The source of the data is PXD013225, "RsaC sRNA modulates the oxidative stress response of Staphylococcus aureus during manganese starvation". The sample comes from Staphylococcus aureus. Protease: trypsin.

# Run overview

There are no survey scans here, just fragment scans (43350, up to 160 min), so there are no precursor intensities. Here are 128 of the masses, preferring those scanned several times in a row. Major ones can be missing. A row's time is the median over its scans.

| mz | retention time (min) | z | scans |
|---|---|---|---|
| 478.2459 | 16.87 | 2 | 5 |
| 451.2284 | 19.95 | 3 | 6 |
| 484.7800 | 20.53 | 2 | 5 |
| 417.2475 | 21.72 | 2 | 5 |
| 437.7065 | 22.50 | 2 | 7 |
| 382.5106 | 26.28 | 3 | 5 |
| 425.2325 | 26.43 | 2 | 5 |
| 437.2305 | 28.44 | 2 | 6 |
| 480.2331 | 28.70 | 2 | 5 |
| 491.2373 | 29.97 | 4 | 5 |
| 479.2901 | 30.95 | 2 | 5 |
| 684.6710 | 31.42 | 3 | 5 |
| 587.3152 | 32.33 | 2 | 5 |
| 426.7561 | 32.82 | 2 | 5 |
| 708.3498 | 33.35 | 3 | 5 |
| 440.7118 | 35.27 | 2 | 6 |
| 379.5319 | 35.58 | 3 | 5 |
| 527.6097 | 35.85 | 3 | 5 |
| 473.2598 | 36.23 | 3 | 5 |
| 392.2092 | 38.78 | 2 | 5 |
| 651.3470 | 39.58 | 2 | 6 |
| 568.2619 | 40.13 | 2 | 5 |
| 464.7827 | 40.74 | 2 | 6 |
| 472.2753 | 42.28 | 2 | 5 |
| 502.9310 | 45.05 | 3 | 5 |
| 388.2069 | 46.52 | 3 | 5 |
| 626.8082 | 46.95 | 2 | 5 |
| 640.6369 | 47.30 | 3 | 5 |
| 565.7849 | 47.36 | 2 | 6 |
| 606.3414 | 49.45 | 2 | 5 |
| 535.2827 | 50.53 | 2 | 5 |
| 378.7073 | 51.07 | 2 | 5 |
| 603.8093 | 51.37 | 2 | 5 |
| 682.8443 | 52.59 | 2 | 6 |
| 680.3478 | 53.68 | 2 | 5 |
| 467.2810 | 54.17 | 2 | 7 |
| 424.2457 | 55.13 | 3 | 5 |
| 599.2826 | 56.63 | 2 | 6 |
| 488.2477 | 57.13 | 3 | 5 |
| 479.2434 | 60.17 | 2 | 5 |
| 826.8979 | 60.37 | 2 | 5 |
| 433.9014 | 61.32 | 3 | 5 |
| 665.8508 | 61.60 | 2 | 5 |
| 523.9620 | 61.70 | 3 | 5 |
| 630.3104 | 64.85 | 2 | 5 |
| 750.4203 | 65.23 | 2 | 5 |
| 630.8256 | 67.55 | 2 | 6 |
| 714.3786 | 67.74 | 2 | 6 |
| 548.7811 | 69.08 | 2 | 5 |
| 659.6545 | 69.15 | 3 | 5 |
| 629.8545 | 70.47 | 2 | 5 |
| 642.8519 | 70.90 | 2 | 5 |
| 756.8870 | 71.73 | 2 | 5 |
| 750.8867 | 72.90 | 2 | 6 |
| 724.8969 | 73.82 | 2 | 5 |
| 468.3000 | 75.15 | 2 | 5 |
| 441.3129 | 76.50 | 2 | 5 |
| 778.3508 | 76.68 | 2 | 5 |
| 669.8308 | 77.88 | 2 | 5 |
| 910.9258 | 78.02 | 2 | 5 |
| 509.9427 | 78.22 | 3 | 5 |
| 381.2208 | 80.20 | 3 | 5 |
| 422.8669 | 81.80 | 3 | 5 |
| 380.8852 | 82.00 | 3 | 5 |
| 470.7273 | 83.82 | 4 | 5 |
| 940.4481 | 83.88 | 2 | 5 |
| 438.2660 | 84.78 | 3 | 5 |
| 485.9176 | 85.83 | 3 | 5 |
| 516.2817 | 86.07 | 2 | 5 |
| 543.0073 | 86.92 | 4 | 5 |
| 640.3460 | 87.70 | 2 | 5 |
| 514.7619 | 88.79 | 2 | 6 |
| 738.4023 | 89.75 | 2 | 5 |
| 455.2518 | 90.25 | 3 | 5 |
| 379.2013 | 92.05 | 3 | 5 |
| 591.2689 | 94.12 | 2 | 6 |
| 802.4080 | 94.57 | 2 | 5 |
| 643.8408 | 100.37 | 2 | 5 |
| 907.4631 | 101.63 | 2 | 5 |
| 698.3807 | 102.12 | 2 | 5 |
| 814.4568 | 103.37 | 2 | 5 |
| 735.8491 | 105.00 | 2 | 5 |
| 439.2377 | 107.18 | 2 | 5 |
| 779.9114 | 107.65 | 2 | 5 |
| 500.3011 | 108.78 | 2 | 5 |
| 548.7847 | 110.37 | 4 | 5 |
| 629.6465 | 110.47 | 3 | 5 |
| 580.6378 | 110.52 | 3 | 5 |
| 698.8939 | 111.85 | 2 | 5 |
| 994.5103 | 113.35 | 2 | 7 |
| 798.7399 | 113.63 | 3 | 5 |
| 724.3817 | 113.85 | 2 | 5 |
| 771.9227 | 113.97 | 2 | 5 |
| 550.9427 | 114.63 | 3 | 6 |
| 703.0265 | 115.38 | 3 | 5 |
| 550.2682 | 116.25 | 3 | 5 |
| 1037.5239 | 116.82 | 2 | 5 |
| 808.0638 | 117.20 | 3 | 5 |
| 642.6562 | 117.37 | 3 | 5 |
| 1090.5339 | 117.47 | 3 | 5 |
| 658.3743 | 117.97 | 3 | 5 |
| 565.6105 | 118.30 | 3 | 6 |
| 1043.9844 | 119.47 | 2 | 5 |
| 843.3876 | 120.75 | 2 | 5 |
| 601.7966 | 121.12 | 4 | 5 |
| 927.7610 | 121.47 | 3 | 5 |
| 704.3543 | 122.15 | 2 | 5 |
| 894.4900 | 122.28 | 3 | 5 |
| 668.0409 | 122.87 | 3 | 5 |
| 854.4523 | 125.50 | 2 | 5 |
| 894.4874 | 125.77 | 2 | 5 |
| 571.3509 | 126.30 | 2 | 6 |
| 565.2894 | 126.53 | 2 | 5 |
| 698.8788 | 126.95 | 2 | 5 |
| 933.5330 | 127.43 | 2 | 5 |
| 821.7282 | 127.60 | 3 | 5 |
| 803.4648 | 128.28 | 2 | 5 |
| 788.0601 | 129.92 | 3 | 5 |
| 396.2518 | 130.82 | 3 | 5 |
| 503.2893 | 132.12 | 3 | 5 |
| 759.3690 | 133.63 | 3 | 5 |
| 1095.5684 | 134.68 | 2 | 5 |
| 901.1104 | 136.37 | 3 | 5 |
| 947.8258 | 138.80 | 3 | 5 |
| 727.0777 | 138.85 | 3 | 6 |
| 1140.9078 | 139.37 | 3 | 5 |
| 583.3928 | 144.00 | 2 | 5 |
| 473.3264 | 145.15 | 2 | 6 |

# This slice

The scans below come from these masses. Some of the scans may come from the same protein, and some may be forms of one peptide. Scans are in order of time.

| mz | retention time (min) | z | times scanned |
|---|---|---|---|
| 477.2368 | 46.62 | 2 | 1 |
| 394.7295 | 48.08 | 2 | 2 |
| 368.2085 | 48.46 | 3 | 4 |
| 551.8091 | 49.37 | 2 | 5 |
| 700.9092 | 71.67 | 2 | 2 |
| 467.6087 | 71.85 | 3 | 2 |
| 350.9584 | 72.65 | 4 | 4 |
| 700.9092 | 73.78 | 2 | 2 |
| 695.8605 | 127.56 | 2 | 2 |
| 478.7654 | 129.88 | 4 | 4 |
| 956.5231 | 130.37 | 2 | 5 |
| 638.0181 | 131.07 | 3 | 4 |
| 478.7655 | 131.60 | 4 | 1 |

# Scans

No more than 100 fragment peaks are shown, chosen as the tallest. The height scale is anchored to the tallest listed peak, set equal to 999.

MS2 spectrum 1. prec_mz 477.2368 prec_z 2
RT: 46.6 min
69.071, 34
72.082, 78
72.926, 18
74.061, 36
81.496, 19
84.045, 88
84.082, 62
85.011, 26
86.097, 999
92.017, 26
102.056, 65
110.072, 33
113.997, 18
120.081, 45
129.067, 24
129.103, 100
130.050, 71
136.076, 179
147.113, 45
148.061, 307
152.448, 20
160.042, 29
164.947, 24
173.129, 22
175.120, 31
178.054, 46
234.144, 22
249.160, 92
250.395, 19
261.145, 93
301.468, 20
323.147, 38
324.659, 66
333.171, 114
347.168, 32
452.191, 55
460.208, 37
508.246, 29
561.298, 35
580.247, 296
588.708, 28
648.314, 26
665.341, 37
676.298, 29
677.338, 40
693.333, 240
Potential peptides:
#1 ANHEQIIE | near certain
What each peak is: 84.045 immonium E-H2O, 86.097 immonium L/I, 102.056 immonium E, 110.072 immonium H, 130.050 y1-H2O, 148.061 y1, 261.145 y2, 323.147 b3, 347.168 b6++, 452.191 b4, 580.247 b5, 665.341 a6, 676.298 b6-NH3, 693.333 b6

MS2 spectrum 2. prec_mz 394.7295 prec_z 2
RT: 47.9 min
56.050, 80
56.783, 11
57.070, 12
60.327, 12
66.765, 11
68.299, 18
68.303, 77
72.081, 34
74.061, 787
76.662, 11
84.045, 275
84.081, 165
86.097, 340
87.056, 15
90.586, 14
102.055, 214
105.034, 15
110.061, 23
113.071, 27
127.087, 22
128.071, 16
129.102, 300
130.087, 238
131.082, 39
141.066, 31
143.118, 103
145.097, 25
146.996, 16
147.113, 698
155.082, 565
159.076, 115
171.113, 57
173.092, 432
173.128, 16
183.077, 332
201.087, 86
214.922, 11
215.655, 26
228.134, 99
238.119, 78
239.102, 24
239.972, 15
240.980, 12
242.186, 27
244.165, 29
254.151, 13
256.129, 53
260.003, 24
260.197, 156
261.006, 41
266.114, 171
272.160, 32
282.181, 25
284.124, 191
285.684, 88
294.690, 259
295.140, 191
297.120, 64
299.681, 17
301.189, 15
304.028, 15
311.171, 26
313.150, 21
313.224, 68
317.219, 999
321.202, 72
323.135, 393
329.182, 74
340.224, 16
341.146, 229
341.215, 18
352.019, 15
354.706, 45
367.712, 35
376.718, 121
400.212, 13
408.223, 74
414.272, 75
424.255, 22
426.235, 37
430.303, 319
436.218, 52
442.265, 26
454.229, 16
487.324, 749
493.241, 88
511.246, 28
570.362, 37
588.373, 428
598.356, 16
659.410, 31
Potential peptides:
#1 EATGLGLK | near certain
What each peak is: 74.061 immonium T, 84.045 immonium E-H2O, 84.081 immonium K-NH3, 86.097 immonium L/I, 102.055 a1, 129.102 y1-H2O, 130.087 y1-NH3, 131.082 internal TG-CO, 141.066 internal TG-H2O, 143.118 internal GL-CO, 147.113 y1, 159.076 internal TG, 171.113 internal GL, 173.092 a2, 183.077 b2-H2O, 201.087 b2, 215.655 y4++, 228.134 internal GLG, 242.186 y2-H2O, 244.165 y5++, 254.151 internal TGL-H2O, 260.197 y2, 272.160 internal TGL, 284.124 b3-H2O, 285.684 y6-H2O++, 294.690 y6++, 317.219 y3, 321.202 y7-H2O++, 329.182 internal TGLG, 341.146 b4-H2O, 430.303 y4, 454.229 b5-H2O, 487.324 y5, 570.362 y6-H2O, 588.373 y6, 659.410 y7

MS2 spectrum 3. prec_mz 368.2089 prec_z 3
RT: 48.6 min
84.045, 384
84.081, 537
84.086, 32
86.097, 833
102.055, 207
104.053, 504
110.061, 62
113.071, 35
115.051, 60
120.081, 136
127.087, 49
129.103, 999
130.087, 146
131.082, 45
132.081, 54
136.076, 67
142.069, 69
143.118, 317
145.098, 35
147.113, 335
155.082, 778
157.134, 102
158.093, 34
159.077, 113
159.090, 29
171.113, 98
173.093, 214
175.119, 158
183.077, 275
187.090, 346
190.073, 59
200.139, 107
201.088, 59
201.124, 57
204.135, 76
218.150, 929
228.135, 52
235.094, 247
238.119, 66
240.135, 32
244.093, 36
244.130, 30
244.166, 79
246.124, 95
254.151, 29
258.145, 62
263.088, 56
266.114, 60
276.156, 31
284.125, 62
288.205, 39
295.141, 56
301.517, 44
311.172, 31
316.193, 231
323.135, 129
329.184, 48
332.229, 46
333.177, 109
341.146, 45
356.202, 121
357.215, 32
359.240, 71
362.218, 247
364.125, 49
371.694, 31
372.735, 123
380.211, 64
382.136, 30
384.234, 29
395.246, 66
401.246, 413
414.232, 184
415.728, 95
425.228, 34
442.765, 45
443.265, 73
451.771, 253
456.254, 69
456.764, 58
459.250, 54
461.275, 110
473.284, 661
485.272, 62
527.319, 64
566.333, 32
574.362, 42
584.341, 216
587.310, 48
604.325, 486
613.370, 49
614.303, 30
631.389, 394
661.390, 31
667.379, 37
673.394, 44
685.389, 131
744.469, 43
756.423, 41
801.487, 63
Compared with scan 2, the neutral mass is about 314.16 Da heavier. The peaks in common include scan 2's b2 and y1. Moved by the same mass, divided by the ion's charge: that scan's y2 to 574.362 (y5 here), y3 to 631.389 (y6 here), y4 to 744.469 (y7 here), y4++ to 372.735 (y7++ here), y5 to 801.487 (y8 here).
Potential peptides:
#1 EATGLGLKDAK | near certain
What each peak is: 84.045 immonium E-H2O, 84.081 immonium K-NH3, 86.097 immonium L/I, 102.055 a1, 129.103 y1-H2O, 130.087 y1-NH3, 147.113 y1, 173.093 a2, 183.077 b2-H2O, 200.139 y2-H2O, 201.088 b2, 201.124 y2-NH3, 218.150 y2, 228.135 internal GLG, 284.125 b3-H2O, 301.517 y9+++, 316.193 y6++, 329.184 internal TGLG, 333.177 y3, 341.146 b4-H2O, 357.215 internal LKD, 372.735 y7++, 401.246 y8++, 442.765 y9-H2O++, 443.265 y4-H2O, 451.771 y9++, 461.275 y4, 574.362 y5, 613.370 y6-H2O, 631.389 y6, 744.469 y7, 801.487 y8

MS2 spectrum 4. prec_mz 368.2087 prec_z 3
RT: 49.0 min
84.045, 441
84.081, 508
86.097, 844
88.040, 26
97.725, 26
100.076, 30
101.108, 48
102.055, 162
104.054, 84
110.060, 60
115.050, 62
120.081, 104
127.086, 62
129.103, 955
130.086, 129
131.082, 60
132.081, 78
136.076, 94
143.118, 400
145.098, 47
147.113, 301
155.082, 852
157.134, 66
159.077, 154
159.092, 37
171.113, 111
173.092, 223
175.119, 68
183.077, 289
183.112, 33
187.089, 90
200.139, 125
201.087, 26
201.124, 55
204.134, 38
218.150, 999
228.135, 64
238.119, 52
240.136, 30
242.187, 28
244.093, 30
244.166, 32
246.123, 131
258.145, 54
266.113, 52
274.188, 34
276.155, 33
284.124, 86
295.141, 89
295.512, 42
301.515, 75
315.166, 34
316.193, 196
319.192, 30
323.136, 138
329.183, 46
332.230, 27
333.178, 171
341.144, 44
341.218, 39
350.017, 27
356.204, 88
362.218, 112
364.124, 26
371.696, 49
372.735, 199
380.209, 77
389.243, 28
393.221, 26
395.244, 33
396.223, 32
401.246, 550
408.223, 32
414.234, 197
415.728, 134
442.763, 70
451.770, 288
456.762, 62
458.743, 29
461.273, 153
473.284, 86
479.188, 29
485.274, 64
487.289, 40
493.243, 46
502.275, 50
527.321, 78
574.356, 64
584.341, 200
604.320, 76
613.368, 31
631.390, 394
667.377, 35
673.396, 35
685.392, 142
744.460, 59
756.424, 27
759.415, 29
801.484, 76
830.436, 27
Same precursor as scan 3 and at about the same time. Shared peaks include scan 3's y5, y6++, y7, y7++, y8, y8++, y9++ and y9+++.
Potential peptides:
#1 EATGLGLKDAK | near certain
What each peak is: 84.045 immonium E-H2O, 84.081 immonium K-NH3, 86.097 immonium L/I, 88.040 immonium D, 101.108 immonium K, 102.055 a1, 129.103 y1-H2O, 130.086 y1-NH3, 147.113 y1, 173.092 a2, 183.077 b2-H2O, 200.139 y2-H2O, 201.087 b2, 201.124 y2-NH3, 218.150 y2, 228.135 internal GLG, 284.124 b3-H2O, 301.515 y9+++, 315.166 y3-H2O, 316.193 y6++, 329.183 internal TGLG, 333.178 y3, 341.144 b4-H2O, 341.218 internal GLGL, 372.735 y7++, 401.246 y8++, 414.234 internal GLKD, 442.763 y9-H2O++, 451.770 y9++, 461.273 y4, 487.289 y10++, 574.356 y5, 613.368 y6-H2O, 744.460 y7, 801.484 y8

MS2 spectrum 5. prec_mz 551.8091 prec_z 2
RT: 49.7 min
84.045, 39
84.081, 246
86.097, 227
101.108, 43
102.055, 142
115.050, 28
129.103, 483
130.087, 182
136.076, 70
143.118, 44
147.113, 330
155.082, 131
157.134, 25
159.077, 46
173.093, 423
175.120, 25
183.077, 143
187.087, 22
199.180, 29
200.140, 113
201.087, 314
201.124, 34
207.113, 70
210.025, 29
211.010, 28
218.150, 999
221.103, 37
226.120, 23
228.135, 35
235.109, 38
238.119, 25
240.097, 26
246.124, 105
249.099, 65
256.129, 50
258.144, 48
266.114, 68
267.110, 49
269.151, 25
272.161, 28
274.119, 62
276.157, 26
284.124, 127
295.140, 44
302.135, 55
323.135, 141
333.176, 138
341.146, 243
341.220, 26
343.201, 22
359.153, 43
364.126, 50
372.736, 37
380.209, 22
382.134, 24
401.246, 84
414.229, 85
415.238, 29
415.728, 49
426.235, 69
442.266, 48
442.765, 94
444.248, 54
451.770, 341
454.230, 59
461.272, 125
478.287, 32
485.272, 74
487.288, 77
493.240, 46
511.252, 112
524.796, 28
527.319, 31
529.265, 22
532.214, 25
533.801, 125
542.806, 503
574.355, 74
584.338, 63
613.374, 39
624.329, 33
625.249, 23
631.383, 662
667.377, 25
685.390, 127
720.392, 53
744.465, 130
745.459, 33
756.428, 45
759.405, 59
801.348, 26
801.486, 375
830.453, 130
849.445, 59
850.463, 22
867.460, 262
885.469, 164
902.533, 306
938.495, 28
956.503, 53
The same neutral mass as scan 4, at another charge. The peaks in common include scan 4's y4, y5, y7, y7++, y8, y8++, y9++ and y10++.
Potential peptides:
#1 EATGLGLKDAK | near certain
What each peak is: 84.045 immonium E-H2O, 84.081 immonium K-NH3, 86.097 immonium L/I, 101.108 immonium K, 102.055 a1, 129.103 y1-H2O, 130.087 y1-NH3, 147.113 y1, 159.077 internal TG, 173.093 a2, 183.077 b2-H2O, 200.140 y2-H2O, 201.087 b2, 201.124 y2-NH3, 218.150 y2, 228.135 internal GLG, 272.161 internal TGL, 284.124 b3-H2O, 302.135 b3, 333.176 y3, 341.146 b4-H2O, 341.220 internal GLGL, 359.153 b4, 372.736 y7++, 401.246 y8++, 442.765 y9-H2O++, 444.248 y4-NH3, 451.770 y9++, 454.230 b5-H2O, 461.272 y4, 478.287 y10-H2O++, 487.288 y10++, 511.252 b6-H2O, 529.265 b6, 542.806 p-H2O++, 574.355 y5, 613.374 y6-H2O, 631.383 y6, 744.465 y7, 801.486 y8, 867.460 b9-H2O, 885.469 b9, 902.533 y9, 938.495 b10-H2O, 956.503 b10

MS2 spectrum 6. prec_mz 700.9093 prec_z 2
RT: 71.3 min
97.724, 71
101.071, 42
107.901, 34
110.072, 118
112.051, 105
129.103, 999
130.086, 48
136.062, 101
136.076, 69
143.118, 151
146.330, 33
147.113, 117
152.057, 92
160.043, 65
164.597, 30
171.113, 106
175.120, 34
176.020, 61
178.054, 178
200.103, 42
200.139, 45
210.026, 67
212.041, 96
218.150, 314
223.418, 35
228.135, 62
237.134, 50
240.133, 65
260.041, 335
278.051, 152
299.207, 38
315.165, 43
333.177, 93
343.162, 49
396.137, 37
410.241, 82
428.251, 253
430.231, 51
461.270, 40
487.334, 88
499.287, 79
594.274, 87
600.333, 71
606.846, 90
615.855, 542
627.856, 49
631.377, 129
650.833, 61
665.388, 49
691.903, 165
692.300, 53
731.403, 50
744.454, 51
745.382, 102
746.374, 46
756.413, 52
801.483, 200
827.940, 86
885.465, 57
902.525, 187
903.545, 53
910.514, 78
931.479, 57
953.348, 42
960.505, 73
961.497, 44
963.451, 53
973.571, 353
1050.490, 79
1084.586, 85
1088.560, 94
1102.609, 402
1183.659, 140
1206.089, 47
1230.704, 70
Against scan 3, this peptide measures about 298.20 Da heavier. Shared peaks include that scan's y1, y2, y3, y4, y6, y7 and y8. Moved by the same mass: scan 3's b2 to 499.287 (b5 here).
Potential peptides:
#1 AVKEATGLGLKDAK | near certain
What each peak is: 129.103 y1-H2O, 130.086 y1-NH3, 143.118 a2, 147.113 y1, 171.113 b2, 200.139 y2-H2O, 218.150 y2, 228.135 internal GLG, 299.207 b3, 315.165 y3-H2O, 333.177 y3, 410.241 b4-H2O, 428.251 b4, 430.231 internal KEAT, 461.270 y4, 499.287 b5, 600.333 b6, 606.846 y12-H2O++, 615.855 y12++, 627.856 b13++, 631.377 y6, 665.388 y13++, 691.903 p-H2O++, 744.454 y7, 801.483 y8, 902.525 y9, 973.571 y10, 1084.586 y11-H2O, 1102.609 y11, 1183.659 b12, 1230.704 y12

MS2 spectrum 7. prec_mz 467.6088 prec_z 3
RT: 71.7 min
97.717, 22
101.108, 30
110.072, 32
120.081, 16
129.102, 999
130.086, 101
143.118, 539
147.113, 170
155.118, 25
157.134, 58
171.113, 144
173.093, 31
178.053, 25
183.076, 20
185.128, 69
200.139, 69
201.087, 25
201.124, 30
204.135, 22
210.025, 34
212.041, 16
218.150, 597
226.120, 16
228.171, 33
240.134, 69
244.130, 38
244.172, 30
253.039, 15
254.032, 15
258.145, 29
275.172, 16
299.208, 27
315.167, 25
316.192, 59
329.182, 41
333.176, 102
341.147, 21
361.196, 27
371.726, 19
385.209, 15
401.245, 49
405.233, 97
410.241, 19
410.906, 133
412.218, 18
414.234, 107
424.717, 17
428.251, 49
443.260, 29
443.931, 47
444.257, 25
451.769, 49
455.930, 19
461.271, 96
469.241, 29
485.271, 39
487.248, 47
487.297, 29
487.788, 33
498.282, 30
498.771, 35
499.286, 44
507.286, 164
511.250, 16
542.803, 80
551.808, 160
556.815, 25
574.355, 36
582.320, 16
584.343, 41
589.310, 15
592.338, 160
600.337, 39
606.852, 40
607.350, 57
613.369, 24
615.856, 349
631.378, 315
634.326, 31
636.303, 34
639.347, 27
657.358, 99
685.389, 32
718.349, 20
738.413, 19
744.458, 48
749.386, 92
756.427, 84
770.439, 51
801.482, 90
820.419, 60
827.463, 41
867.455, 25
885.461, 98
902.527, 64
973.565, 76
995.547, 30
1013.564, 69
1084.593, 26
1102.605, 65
Same neutral mass as scan 6, at another charge and at about the same time. Recurring here: scan 6's y4, y6, y7, y8, y9, y10, y11 and y12++.
Potential peptides:
#1 AVKEATGLGLKDAK | near certain
What each peak is: 101.108 immonium K, 129.102 y1-H2O, 130.086 y1-NH3, 143.118 a2, 147.113 y1, 171.113 b2, 173.093 internal AT, 183.076 internal EA-H2O, 200.139 y2-H2O, 201.087 internal EA, 201.124 y2-NH3, 218.150 y2, 228.171 internal VK, 240.134 internal KE-H2O, 244.130 internal KD, 258.145 internal KE, 299.208 b3, 315.167 y3-H2O, 316.192 y6++, 329.182 b7++, 333.176 y3, 401.245 y8++, 405.233 b9-H2O++, 410.241 b4-H2O, 410.906 y12+++, 414.234 b9++, 428.251 b4, 443.260 y4-H2O, 443.931 y13+++, 451.769 y9++, 461.271 y4, 499.286 b5, 542.803 y11-H2O++, 551.808 y11++, 574.355 y5, 582.320 b6-H2O, 592.338 b12++, 600.337 b6, 606.852 y12-H2O++, 607.350 y12-H2O++ 13C, 613.369 y6-H2O, 615.856 y12++, 631.378 y6, 639.347 b7-H2O, 657.358 b7, 744.458 y7, 770.439 b8, 801.482 y8, 827.463 b9, 902.527 y9, 973.565 y10, 1084.593 y11-H2O, 1102.605 y11

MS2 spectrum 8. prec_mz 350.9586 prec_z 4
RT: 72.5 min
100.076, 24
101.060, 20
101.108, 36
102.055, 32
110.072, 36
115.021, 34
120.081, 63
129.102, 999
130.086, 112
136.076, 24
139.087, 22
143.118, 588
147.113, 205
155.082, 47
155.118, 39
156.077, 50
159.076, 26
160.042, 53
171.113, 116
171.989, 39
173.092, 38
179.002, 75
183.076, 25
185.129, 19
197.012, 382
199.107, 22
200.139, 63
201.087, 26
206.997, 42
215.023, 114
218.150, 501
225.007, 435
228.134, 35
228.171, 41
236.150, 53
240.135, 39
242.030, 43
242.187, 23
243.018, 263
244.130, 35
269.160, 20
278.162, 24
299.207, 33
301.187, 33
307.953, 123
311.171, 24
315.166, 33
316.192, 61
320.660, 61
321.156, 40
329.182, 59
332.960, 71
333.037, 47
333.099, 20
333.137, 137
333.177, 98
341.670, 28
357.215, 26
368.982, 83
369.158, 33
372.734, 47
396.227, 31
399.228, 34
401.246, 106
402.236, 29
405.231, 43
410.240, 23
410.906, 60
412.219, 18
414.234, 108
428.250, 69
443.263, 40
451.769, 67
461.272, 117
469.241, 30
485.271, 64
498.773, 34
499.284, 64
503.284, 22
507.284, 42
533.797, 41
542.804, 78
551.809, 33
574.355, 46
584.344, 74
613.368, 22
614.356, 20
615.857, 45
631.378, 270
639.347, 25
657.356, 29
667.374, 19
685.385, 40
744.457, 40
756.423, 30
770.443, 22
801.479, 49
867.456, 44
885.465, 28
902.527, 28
Same neutral mass as scan 7, in a different charge state. The peaks in common include scan 7's y7, y8, y8++, y9, y9++, y11++, y12++ and y12+++.
Potential peptides:
#1 AVKEATGLGLKDAK | near certain
What each peak is: 101.108 immonium K, 102.055 immonium E, 129.102 y1-H2O, 130.086 y1-NH3, 143.118 a2, 147.113 y1, 155.082 internal AT-H2O, 159.076 internal TG, 171.113 b2, 173.092 internal AT, 183.076 internal EA-H2O, 200.139 y2-H2O, 201.087 internal EA, 218.150 y2, 228.134 internal GLG, 228.171 internal VK, 242.187 internal LK, 244.130 internal KD, 299.207 b3, 315.166 y3-H2O, 316.192 y6++, 329.182 b7++, 333.177 y3, 357.215 internal VKE, 372.734 y7++, 401.246 y8++, 405.231 b9-H2O++, 410.240 b4-H2O, 410.906 y12+++, 414.234 b9++, 428.250 b4, 443.263 y4-H2O, 451.769 y9++, 461.272 y4, 499.284 b5, 542.804 y11-H2O++, 551.809 y11++, 574.355 y5, 613.368 y6-H2O, 614.356 y6-NH3, 615.857 y12++, 631.378 y6, 639.347 b7-H2O, 657.356 b7, 744.457 y7, 770.443 b8, 801.479 y8, 902.527 y9

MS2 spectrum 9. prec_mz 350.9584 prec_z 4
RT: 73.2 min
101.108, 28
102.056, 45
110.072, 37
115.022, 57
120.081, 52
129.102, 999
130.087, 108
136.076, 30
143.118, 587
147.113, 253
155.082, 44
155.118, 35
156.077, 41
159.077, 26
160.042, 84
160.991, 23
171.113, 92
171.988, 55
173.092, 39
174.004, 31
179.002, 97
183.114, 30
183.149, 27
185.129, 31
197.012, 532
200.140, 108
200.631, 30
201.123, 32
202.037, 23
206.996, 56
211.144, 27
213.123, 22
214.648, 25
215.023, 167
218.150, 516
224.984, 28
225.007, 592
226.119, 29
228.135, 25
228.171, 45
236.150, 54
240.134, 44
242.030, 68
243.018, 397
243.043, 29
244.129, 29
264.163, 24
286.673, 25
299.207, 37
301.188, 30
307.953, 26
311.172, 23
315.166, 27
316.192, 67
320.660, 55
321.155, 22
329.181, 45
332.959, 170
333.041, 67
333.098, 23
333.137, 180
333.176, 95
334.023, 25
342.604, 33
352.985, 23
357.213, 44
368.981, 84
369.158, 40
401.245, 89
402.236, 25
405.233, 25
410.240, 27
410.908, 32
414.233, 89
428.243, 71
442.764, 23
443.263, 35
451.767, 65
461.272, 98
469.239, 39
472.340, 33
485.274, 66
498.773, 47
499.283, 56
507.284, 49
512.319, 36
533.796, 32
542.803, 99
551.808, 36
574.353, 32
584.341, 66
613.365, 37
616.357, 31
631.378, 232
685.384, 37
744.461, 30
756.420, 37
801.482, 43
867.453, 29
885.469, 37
Same neutral mass as scan 7, in a different charge state. Recurring here: that scan's y6, y6++, y7, y8, y8++, y9++, y11++ and y12+++.
Potential peptides:
#1 AVKEATGLGLKDAK | near certain
What each peak is: 101.108 immonium K, 102.056 immonium E, 129.102 y1-H2O, 130.087 y1-NH3, 143.118 a2, 147.113 y1, 171.113 b2, 200.140 y2-H2O, 201.123 y2-NH3, 218.150 y2, 228.135 internal GLG, 299.207 b3, 315.166 y3-H2O, 316.192 y6++, 329.181 b7++, 333.176 y3, 357.213 internal VKE, 401.245 y8++, 405.233 b9-H2O++, 410.240 b4-H2O, 410.908 y12+++, 414.233 b9++, 442.764 y9-H2O++, 443.263 y4-H2O, 451.767 y9++, 461.272 y4, 499.283 b5, 542.803 y11-H2O++, 551.808 y11++, 574.353 y5, 613.365 y6-H2O, 631.378 y6, 744.461 y7, 801.482 y8

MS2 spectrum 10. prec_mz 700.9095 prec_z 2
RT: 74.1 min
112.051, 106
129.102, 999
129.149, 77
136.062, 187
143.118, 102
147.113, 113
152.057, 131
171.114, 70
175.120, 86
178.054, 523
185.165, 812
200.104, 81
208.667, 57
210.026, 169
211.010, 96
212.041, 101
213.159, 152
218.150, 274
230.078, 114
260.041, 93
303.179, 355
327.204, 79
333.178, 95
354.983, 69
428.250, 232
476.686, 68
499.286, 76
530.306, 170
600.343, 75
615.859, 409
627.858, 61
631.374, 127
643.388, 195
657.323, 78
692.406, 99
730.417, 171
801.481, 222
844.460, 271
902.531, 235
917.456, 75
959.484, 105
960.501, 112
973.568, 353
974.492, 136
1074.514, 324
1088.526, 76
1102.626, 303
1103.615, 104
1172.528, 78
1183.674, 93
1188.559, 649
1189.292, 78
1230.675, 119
Same neutral mass as scan 9, at another charge. The peaks in common include scan 9's b2, b5, y1, y2, y3, y6 and y8.
Potential peptides:
#1 AVKEATGLGLKDAK | near certain
What each peak is: 129.102 y1-H2O, 143.118 a2, 147.113 y1, 171.114 b2, 218.150 y2, 333.178 y3, 428.250 b4, 499.286 b5, 600.343 b6, 615.859 y12++, 627.858 b13++, 631.374 y6, 692.406 p-NH3++, 801.481 y8, 902.531 y9, 973.568 y10, 1102.626 y11, 1183.674 b12
Likely interfering peptide: IVNDDNSLNIGAR [z=2] - 175.120 y1, 213.159 b2, 303.179 y3, 327.204 b3, 530.306 y5, 643.388 y6, 730.417 y7, 844.460 y8, 1074.514 y10, 1188.559 y11

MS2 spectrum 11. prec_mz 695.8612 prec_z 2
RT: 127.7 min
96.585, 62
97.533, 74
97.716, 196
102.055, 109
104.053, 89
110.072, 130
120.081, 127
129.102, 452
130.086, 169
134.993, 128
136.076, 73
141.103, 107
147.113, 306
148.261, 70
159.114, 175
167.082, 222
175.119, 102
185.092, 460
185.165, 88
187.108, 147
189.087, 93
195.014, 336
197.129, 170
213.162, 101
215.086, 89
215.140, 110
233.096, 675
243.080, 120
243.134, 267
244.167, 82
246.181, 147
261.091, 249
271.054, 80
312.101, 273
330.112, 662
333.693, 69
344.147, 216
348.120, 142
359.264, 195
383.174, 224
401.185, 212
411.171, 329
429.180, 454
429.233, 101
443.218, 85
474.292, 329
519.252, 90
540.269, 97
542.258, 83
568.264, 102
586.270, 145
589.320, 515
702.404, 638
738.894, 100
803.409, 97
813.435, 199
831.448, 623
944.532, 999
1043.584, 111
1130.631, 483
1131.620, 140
Potential peptides:
#1 EMSVLELN(+0.98)DLVK | near certain
What each peak is: 102.055 a1, 104.053 immonium M, 129.102 y1-H2O, 130.086 y1-NH3, 147.113 y1, 159.114 internal SV-CO, 185.165 internal VL-CO, 187.108 internal SV, 213.162 internal VL, 215.140 internal LE-CO, 233.096 a2, 243.080 b2-H2O, 243.134 internal LE, 246.181 y2, 261.091 b2, 330.112 b3-H2O, 344.147 internal LN(+0.98)D, 348.120 b3, 359.264 y3, 429.180 b4-H2O, 429.233 internal SVLE, 474.292 y4, 542.258 b5-H2O, 589.320 y5, 702.404 y6, 813.435 y7-H2O, 831.448 y7, 944.532 y8, 1130.631 y10

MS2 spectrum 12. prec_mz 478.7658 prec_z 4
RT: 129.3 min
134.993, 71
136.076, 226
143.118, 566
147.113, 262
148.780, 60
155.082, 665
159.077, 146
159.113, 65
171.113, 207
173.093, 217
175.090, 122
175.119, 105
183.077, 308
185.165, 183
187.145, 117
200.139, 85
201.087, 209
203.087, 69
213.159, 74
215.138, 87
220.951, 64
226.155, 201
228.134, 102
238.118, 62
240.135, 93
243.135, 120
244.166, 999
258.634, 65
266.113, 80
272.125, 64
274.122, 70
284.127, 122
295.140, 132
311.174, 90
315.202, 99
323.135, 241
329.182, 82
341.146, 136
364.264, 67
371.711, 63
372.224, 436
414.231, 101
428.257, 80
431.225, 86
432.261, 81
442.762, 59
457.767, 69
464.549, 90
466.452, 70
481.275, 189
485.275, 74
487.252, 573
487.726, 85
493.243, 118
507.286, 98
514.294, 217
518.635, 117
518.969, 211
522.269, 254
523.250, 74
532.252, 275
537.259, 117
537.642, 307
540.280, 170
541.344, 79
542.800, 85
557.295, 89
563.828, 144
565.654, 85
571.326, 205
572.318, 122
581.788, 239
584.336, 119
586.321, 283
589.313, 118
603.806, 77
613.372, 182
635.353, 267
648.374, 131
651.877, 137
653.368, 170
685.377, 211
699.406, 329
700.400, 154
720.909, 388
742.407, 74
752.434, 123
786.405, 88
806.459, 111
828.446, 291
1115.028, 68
Compared with scan 3, the neutral mass is about 809.43 Da heavier. Recurring here: that scan's b2 and y1. Shifted by that mass, divided by the ion's charge: scan 3's y6++ to 720.909 (y14++ here), y9+++ to 571.326 (y17+++ here).
Potential peptides:
#1 EATGLGLKDAKELVDGAPK | near certain
What each peak is: 147.113 y1, 173.093 a2, 183.077 b2-H2O, 201.087 b2, 226.155 y2-H2O, 228.134 internal GLG, 244.166 y2, 272.125 internal VDG, 284.127 b3-H2O, 311.174 internal AKE-H2O, 315.202 y3, 329.182 internal AKE, 341.146 b4-H2O, 372.224 y4, 487.252 y5, 514.294 y10++, 518.635 y15+++, 518.969 y15+++ 13C, 537.642 y16+++, 542.800 b11++, 571.326 y17+++, 586.321 y6, 589.313 b18+++, 699.406 y7, 720.909 y14++, 752.434 b8-H2O, 828.446 y8

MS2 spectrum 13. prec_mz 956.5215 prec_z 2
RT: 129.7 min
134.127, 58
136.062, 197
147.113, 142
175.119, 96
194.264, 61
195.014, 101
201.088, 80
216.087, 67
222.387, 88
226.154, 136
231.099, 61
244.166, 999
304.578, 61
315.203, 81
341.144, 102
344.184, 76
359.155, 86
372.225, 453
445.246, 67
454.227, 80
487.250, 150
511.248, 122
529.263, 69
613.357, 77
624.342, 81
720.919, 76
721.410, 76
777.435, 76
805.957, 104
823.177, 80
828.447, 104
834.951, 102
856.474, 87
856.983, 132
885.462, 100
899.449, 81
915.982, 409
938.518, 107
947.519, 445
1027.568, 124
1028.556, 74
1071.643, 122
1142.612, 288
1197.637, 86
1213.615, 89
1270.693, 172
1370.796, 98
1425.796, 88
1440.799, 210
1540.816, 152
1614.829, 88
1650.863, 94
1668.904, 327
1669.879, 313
Same neutral mass as scan 12, at another charge and at about the same time. Recurring here: scan 12's b2, y1, y2, y3, y4, y5, y8 and y14++.
Potential peptides:
#1 EATGLGLKDAKELVDGAPK | near certain
What each peak is: 147.113 y1, 201.088 b2, 226.154 y2-H2O, 244.166 y2, 315.203 y3, 341.144 b4-H2O, 359.155 b4, 372.225 y4, 454.227 b5-H2O, 487.250 y5, 511.248 b6-H2O, 529.263 b6, 624.342 b7-H2O, 720.919 y14++, 777.435 y15++, 805.957 y16++, 828.447 y8, 834.951 b17++, 856.474 y17++, 856.983 y17++ 13C, 885.462 b9, 938.518 y9-H2O, 947.519 p-H2O++, 1027.568 y10, 1142.612 y11, 1270.693 y12, 1425.796 b14, 1440.799 y14, 1540.816 b15, 1650.863 b17-H2O, 1668.904 b17

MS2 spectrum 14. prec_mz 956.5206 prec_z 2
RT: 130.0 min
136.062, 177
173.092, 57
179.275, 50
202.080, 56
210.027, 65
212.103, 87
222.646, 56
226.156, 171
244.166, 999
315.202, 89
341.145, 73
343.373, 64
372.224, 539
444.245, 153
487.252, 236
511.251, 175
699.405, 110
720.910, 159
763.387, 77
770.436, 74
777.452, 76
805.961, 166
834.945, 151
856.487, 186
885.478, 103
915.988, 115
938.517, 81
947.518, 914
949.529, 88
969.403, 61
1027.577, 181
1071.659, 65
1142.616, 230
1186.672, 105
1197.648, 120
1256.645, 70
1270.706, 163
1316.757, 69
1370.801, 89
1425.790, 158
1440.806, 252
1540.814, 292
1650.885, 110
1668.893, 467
Same precursor as scan 13 and at about the same time. The peaks in common include that scan's y10, y11, y12, y14, y14++, y15++, y16++ and y17++.
Potential peptides:
#1 EATGLGLKDAKELVDGAPK | near certain
What each peak is: 173.092 a2, 226.156 y2-H2O, 244.166 y2, 315.202 y3, 341.145 b4-H2O, 372.224 y4, 487.252 y5, 511.251 b6-H2O, 699.405 y7, 720.910 y14++, 770.436 b8, 777.452 y15++, 805.961 y16++, 834.945 b17++, 856.487 y17++, 885.478 b9, 938.517 y9-H2O, 947.518 p-H2O++, 1027.577 y10, 1142.616 y11, 1270.706 y12, 1425.790 b14, 1440.806 y14, 1540.814 b15, 1650.885 b17-H2O, 1668.893 b17

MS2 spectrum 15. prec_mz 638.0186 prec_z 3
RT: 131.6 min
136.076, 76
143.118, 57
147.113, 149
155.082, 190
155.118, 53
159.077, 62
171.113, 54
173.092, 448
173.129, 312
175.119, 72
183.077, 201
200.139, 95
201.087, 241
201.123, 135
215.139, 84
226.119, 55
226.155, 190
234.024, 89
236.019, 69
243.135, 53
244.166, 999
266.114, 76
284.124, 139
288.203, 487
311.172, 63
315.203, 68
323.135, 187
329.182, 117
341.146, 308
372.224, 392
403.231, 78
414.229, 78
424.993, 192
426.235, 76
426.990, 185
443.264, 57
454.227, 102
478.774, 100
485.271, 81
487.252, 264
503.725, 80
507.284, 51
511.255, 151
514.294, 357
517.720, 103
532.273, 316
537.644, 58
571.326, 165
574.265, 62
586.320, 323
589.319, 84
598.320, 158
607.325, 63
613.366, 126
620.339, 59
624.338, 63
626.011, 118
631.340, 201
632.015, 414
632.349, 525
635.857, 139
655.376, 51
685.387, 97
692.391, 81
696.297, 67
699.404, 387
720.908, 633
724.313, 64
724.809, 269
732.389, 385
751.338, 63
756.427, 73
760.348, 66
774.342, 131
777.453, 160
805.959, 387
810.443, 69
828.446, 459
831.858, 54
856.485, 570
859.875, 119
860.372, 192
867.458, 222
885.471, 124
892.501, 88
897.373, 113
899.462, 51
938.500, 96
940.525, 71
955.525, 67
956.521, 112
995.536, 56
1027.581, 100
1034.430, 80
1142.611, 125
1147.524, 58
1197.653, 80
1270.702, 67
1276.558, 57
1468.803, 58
The same neutral mass as scan 12, at another charge, but 2 min later. Recurring here: that scan's y5, y6, y7, y8, y10++, y14++, y16+++ and y17+++.
Potential peptides:
#1 EATGLGLKDAKELVDGAPK | near certain
What each peak is: 143.118 internal GL-CO, 147.113 y1, 159.077 internal TG, 171.113 internal GL, 173.092 a2, 183.077 b2-H2O, 200.139 internal AK, 201.087 b2, 215.139 internal EL-CO, 226.119 internal GAP, 226.155 y2-H2O, 243.135 internal EL, 244.166 y2, 284.124 b3-H2O, 311.172 internal AKE-H2O, 315.203 y3, 329.182 internal AKE, 341.146 b4-H2O, 372.224 y4, 443.264 internal KDAK, 454.227 b5-H2O, 478.774 y9++, 487.252 y5, 511.255 b6-H2O, 514.294 y10++, 537.644 y16+++, 571.326 y17+++, 586.320 y6, 598.320 b12-H2O++, 607.325 b12++, 624.338 b7-H2O, 632.015 p-H2O+++, 632.349 p-NH3+++, 635.857 y12++, 692.391 y13++, 699.404 y7, 720.908 y14++, 777.453 y15++, 805.959 y16++, 810.443 y8-H2O, 828.446 y8, 856.485 y17++, 867.458 b9-H2O, 885.471 b9, 938.500 b10-H2O, 956.521 p++, 1027.581 y10, 1142.611 y11, 1270.702 y12

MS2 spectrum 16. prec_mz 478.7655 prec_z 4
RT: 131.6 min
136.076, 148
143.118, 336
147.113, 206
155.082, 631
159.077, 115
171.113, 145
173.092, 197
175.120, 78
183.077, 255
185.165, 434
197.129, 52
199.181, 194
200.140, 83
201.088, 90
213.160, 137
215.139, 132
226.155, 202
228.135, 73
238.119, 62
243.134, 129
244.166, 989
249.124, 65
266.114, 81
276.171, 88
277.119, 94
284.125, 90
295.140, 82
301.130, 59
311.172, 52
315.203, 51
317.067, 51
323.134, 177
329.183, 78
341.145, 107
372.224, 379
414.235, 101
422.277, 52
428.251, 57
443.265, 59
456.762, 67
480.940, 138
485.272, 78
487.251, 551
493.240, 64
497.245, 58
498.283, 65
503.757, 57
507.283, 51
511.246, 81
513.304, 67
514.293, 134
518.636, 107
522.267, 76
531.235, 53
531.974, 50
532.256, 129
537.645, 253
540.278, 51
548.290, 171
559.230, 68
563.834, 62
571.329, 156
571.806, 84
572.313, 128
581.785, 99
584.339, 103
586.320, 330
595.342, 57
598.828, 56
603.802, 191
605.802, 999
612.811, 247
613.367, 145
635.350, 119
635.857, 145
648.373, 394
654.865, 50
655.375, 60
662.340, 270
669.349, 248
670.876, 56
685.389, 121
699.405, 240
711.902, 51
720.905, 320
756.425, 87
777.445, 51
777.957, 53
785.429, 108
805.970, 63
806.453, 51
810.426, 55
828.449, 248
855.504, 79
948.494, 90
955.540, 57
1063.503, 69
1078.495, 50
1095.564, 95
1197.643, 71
Same neutral mass as scan 15, at another charge and at about the same time. The peaks in common include that scan's y8, y10++, y12++, y14++, y15++, y16++, y16+++ and y17+++.
Potential peptides:
#1 EATGLGLKDAKELVDGAPK | near certain
What each peak is: 147.113 y1, 173.092 a2, 183.077 b2-H2O, 201.088 b2, 226.155 y2-H2O, 228.135 internal GLG, 244.166 y2, 284.125 b3-H2O, 311.172 internal AKE-H2O, 315.203 y3, 329.183 internal AKE, 341.145 b4-H2O, 372.224 y4, 414.235 internal GLKD, 428.251 internal LKDA, 480.940 y14+++, 487.251 y5, 511.246 b6-H2O, 514.293 y10++, 518.636 y15+++, 537.645 y16+++, 571.329 y17+++, 571.806 y11++, 586.320 y6, 635.857 y12++, 654.865 b13-H2O++, 699.405 y7, 711.902 y14-H2O++, 720.905 y14++, 777.445 y15++, 805.970 y16++, 810.426 y8-H2O, 828.449 y8
Likely interfering peptide: VLEFYHPEFKK [z=3] - 213.160 b2, 422.277 y3, 648.373 y5, 785.429 y6, 948.494 y7, 1095.564 y8

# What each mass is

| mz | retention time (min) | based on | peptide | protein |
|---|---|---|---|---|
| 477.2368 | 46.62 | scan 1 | ANHEQIIE | rplL |
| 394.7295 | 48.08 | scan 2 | EATGLGLK | rplL |
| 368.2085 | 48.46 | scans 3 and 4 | EATGLGLKDAK | rplL |
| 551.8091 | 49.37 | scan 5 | EATGLGLKDAK | rplL |
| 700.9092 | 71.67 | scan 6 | AVKEATGLGLKDAK | rplL |
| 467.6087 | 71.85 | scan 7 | AVKEATGLGLKDAK | rplL |
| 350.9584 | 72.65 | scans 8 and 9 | AVKEATGLGLKDAK | rplL |
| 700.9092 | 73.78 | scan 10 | AVKEATGLGLKDAK | rplL |
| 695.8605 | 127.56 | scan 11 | EMSVLELN(+0.98)DLVK | rplL |
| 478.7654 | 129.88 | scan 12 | EATGLGLKDAKELVDGAPK | rplL |
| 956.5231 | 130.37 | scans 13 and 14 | EATGLGLKDAKELVDGAPK | rplL |
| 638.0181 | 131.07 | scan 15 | EATGLGLKDAKELVDGAPK | rplL |
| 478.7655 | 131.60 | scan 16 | EATGLGLKDAKELVDGAPK | rplL |

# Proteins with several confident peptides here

- Scans 1, 2, 3, 4, 5, 6, 7, 8, 9, 10, 11, 12, 13, 14, 15 and 16: 6 peptides of Large ribosomal subunit protein bL12 (rplL, P66061). These scans cover residues 2-9, 13-24 and 73-94 of its 122 residues.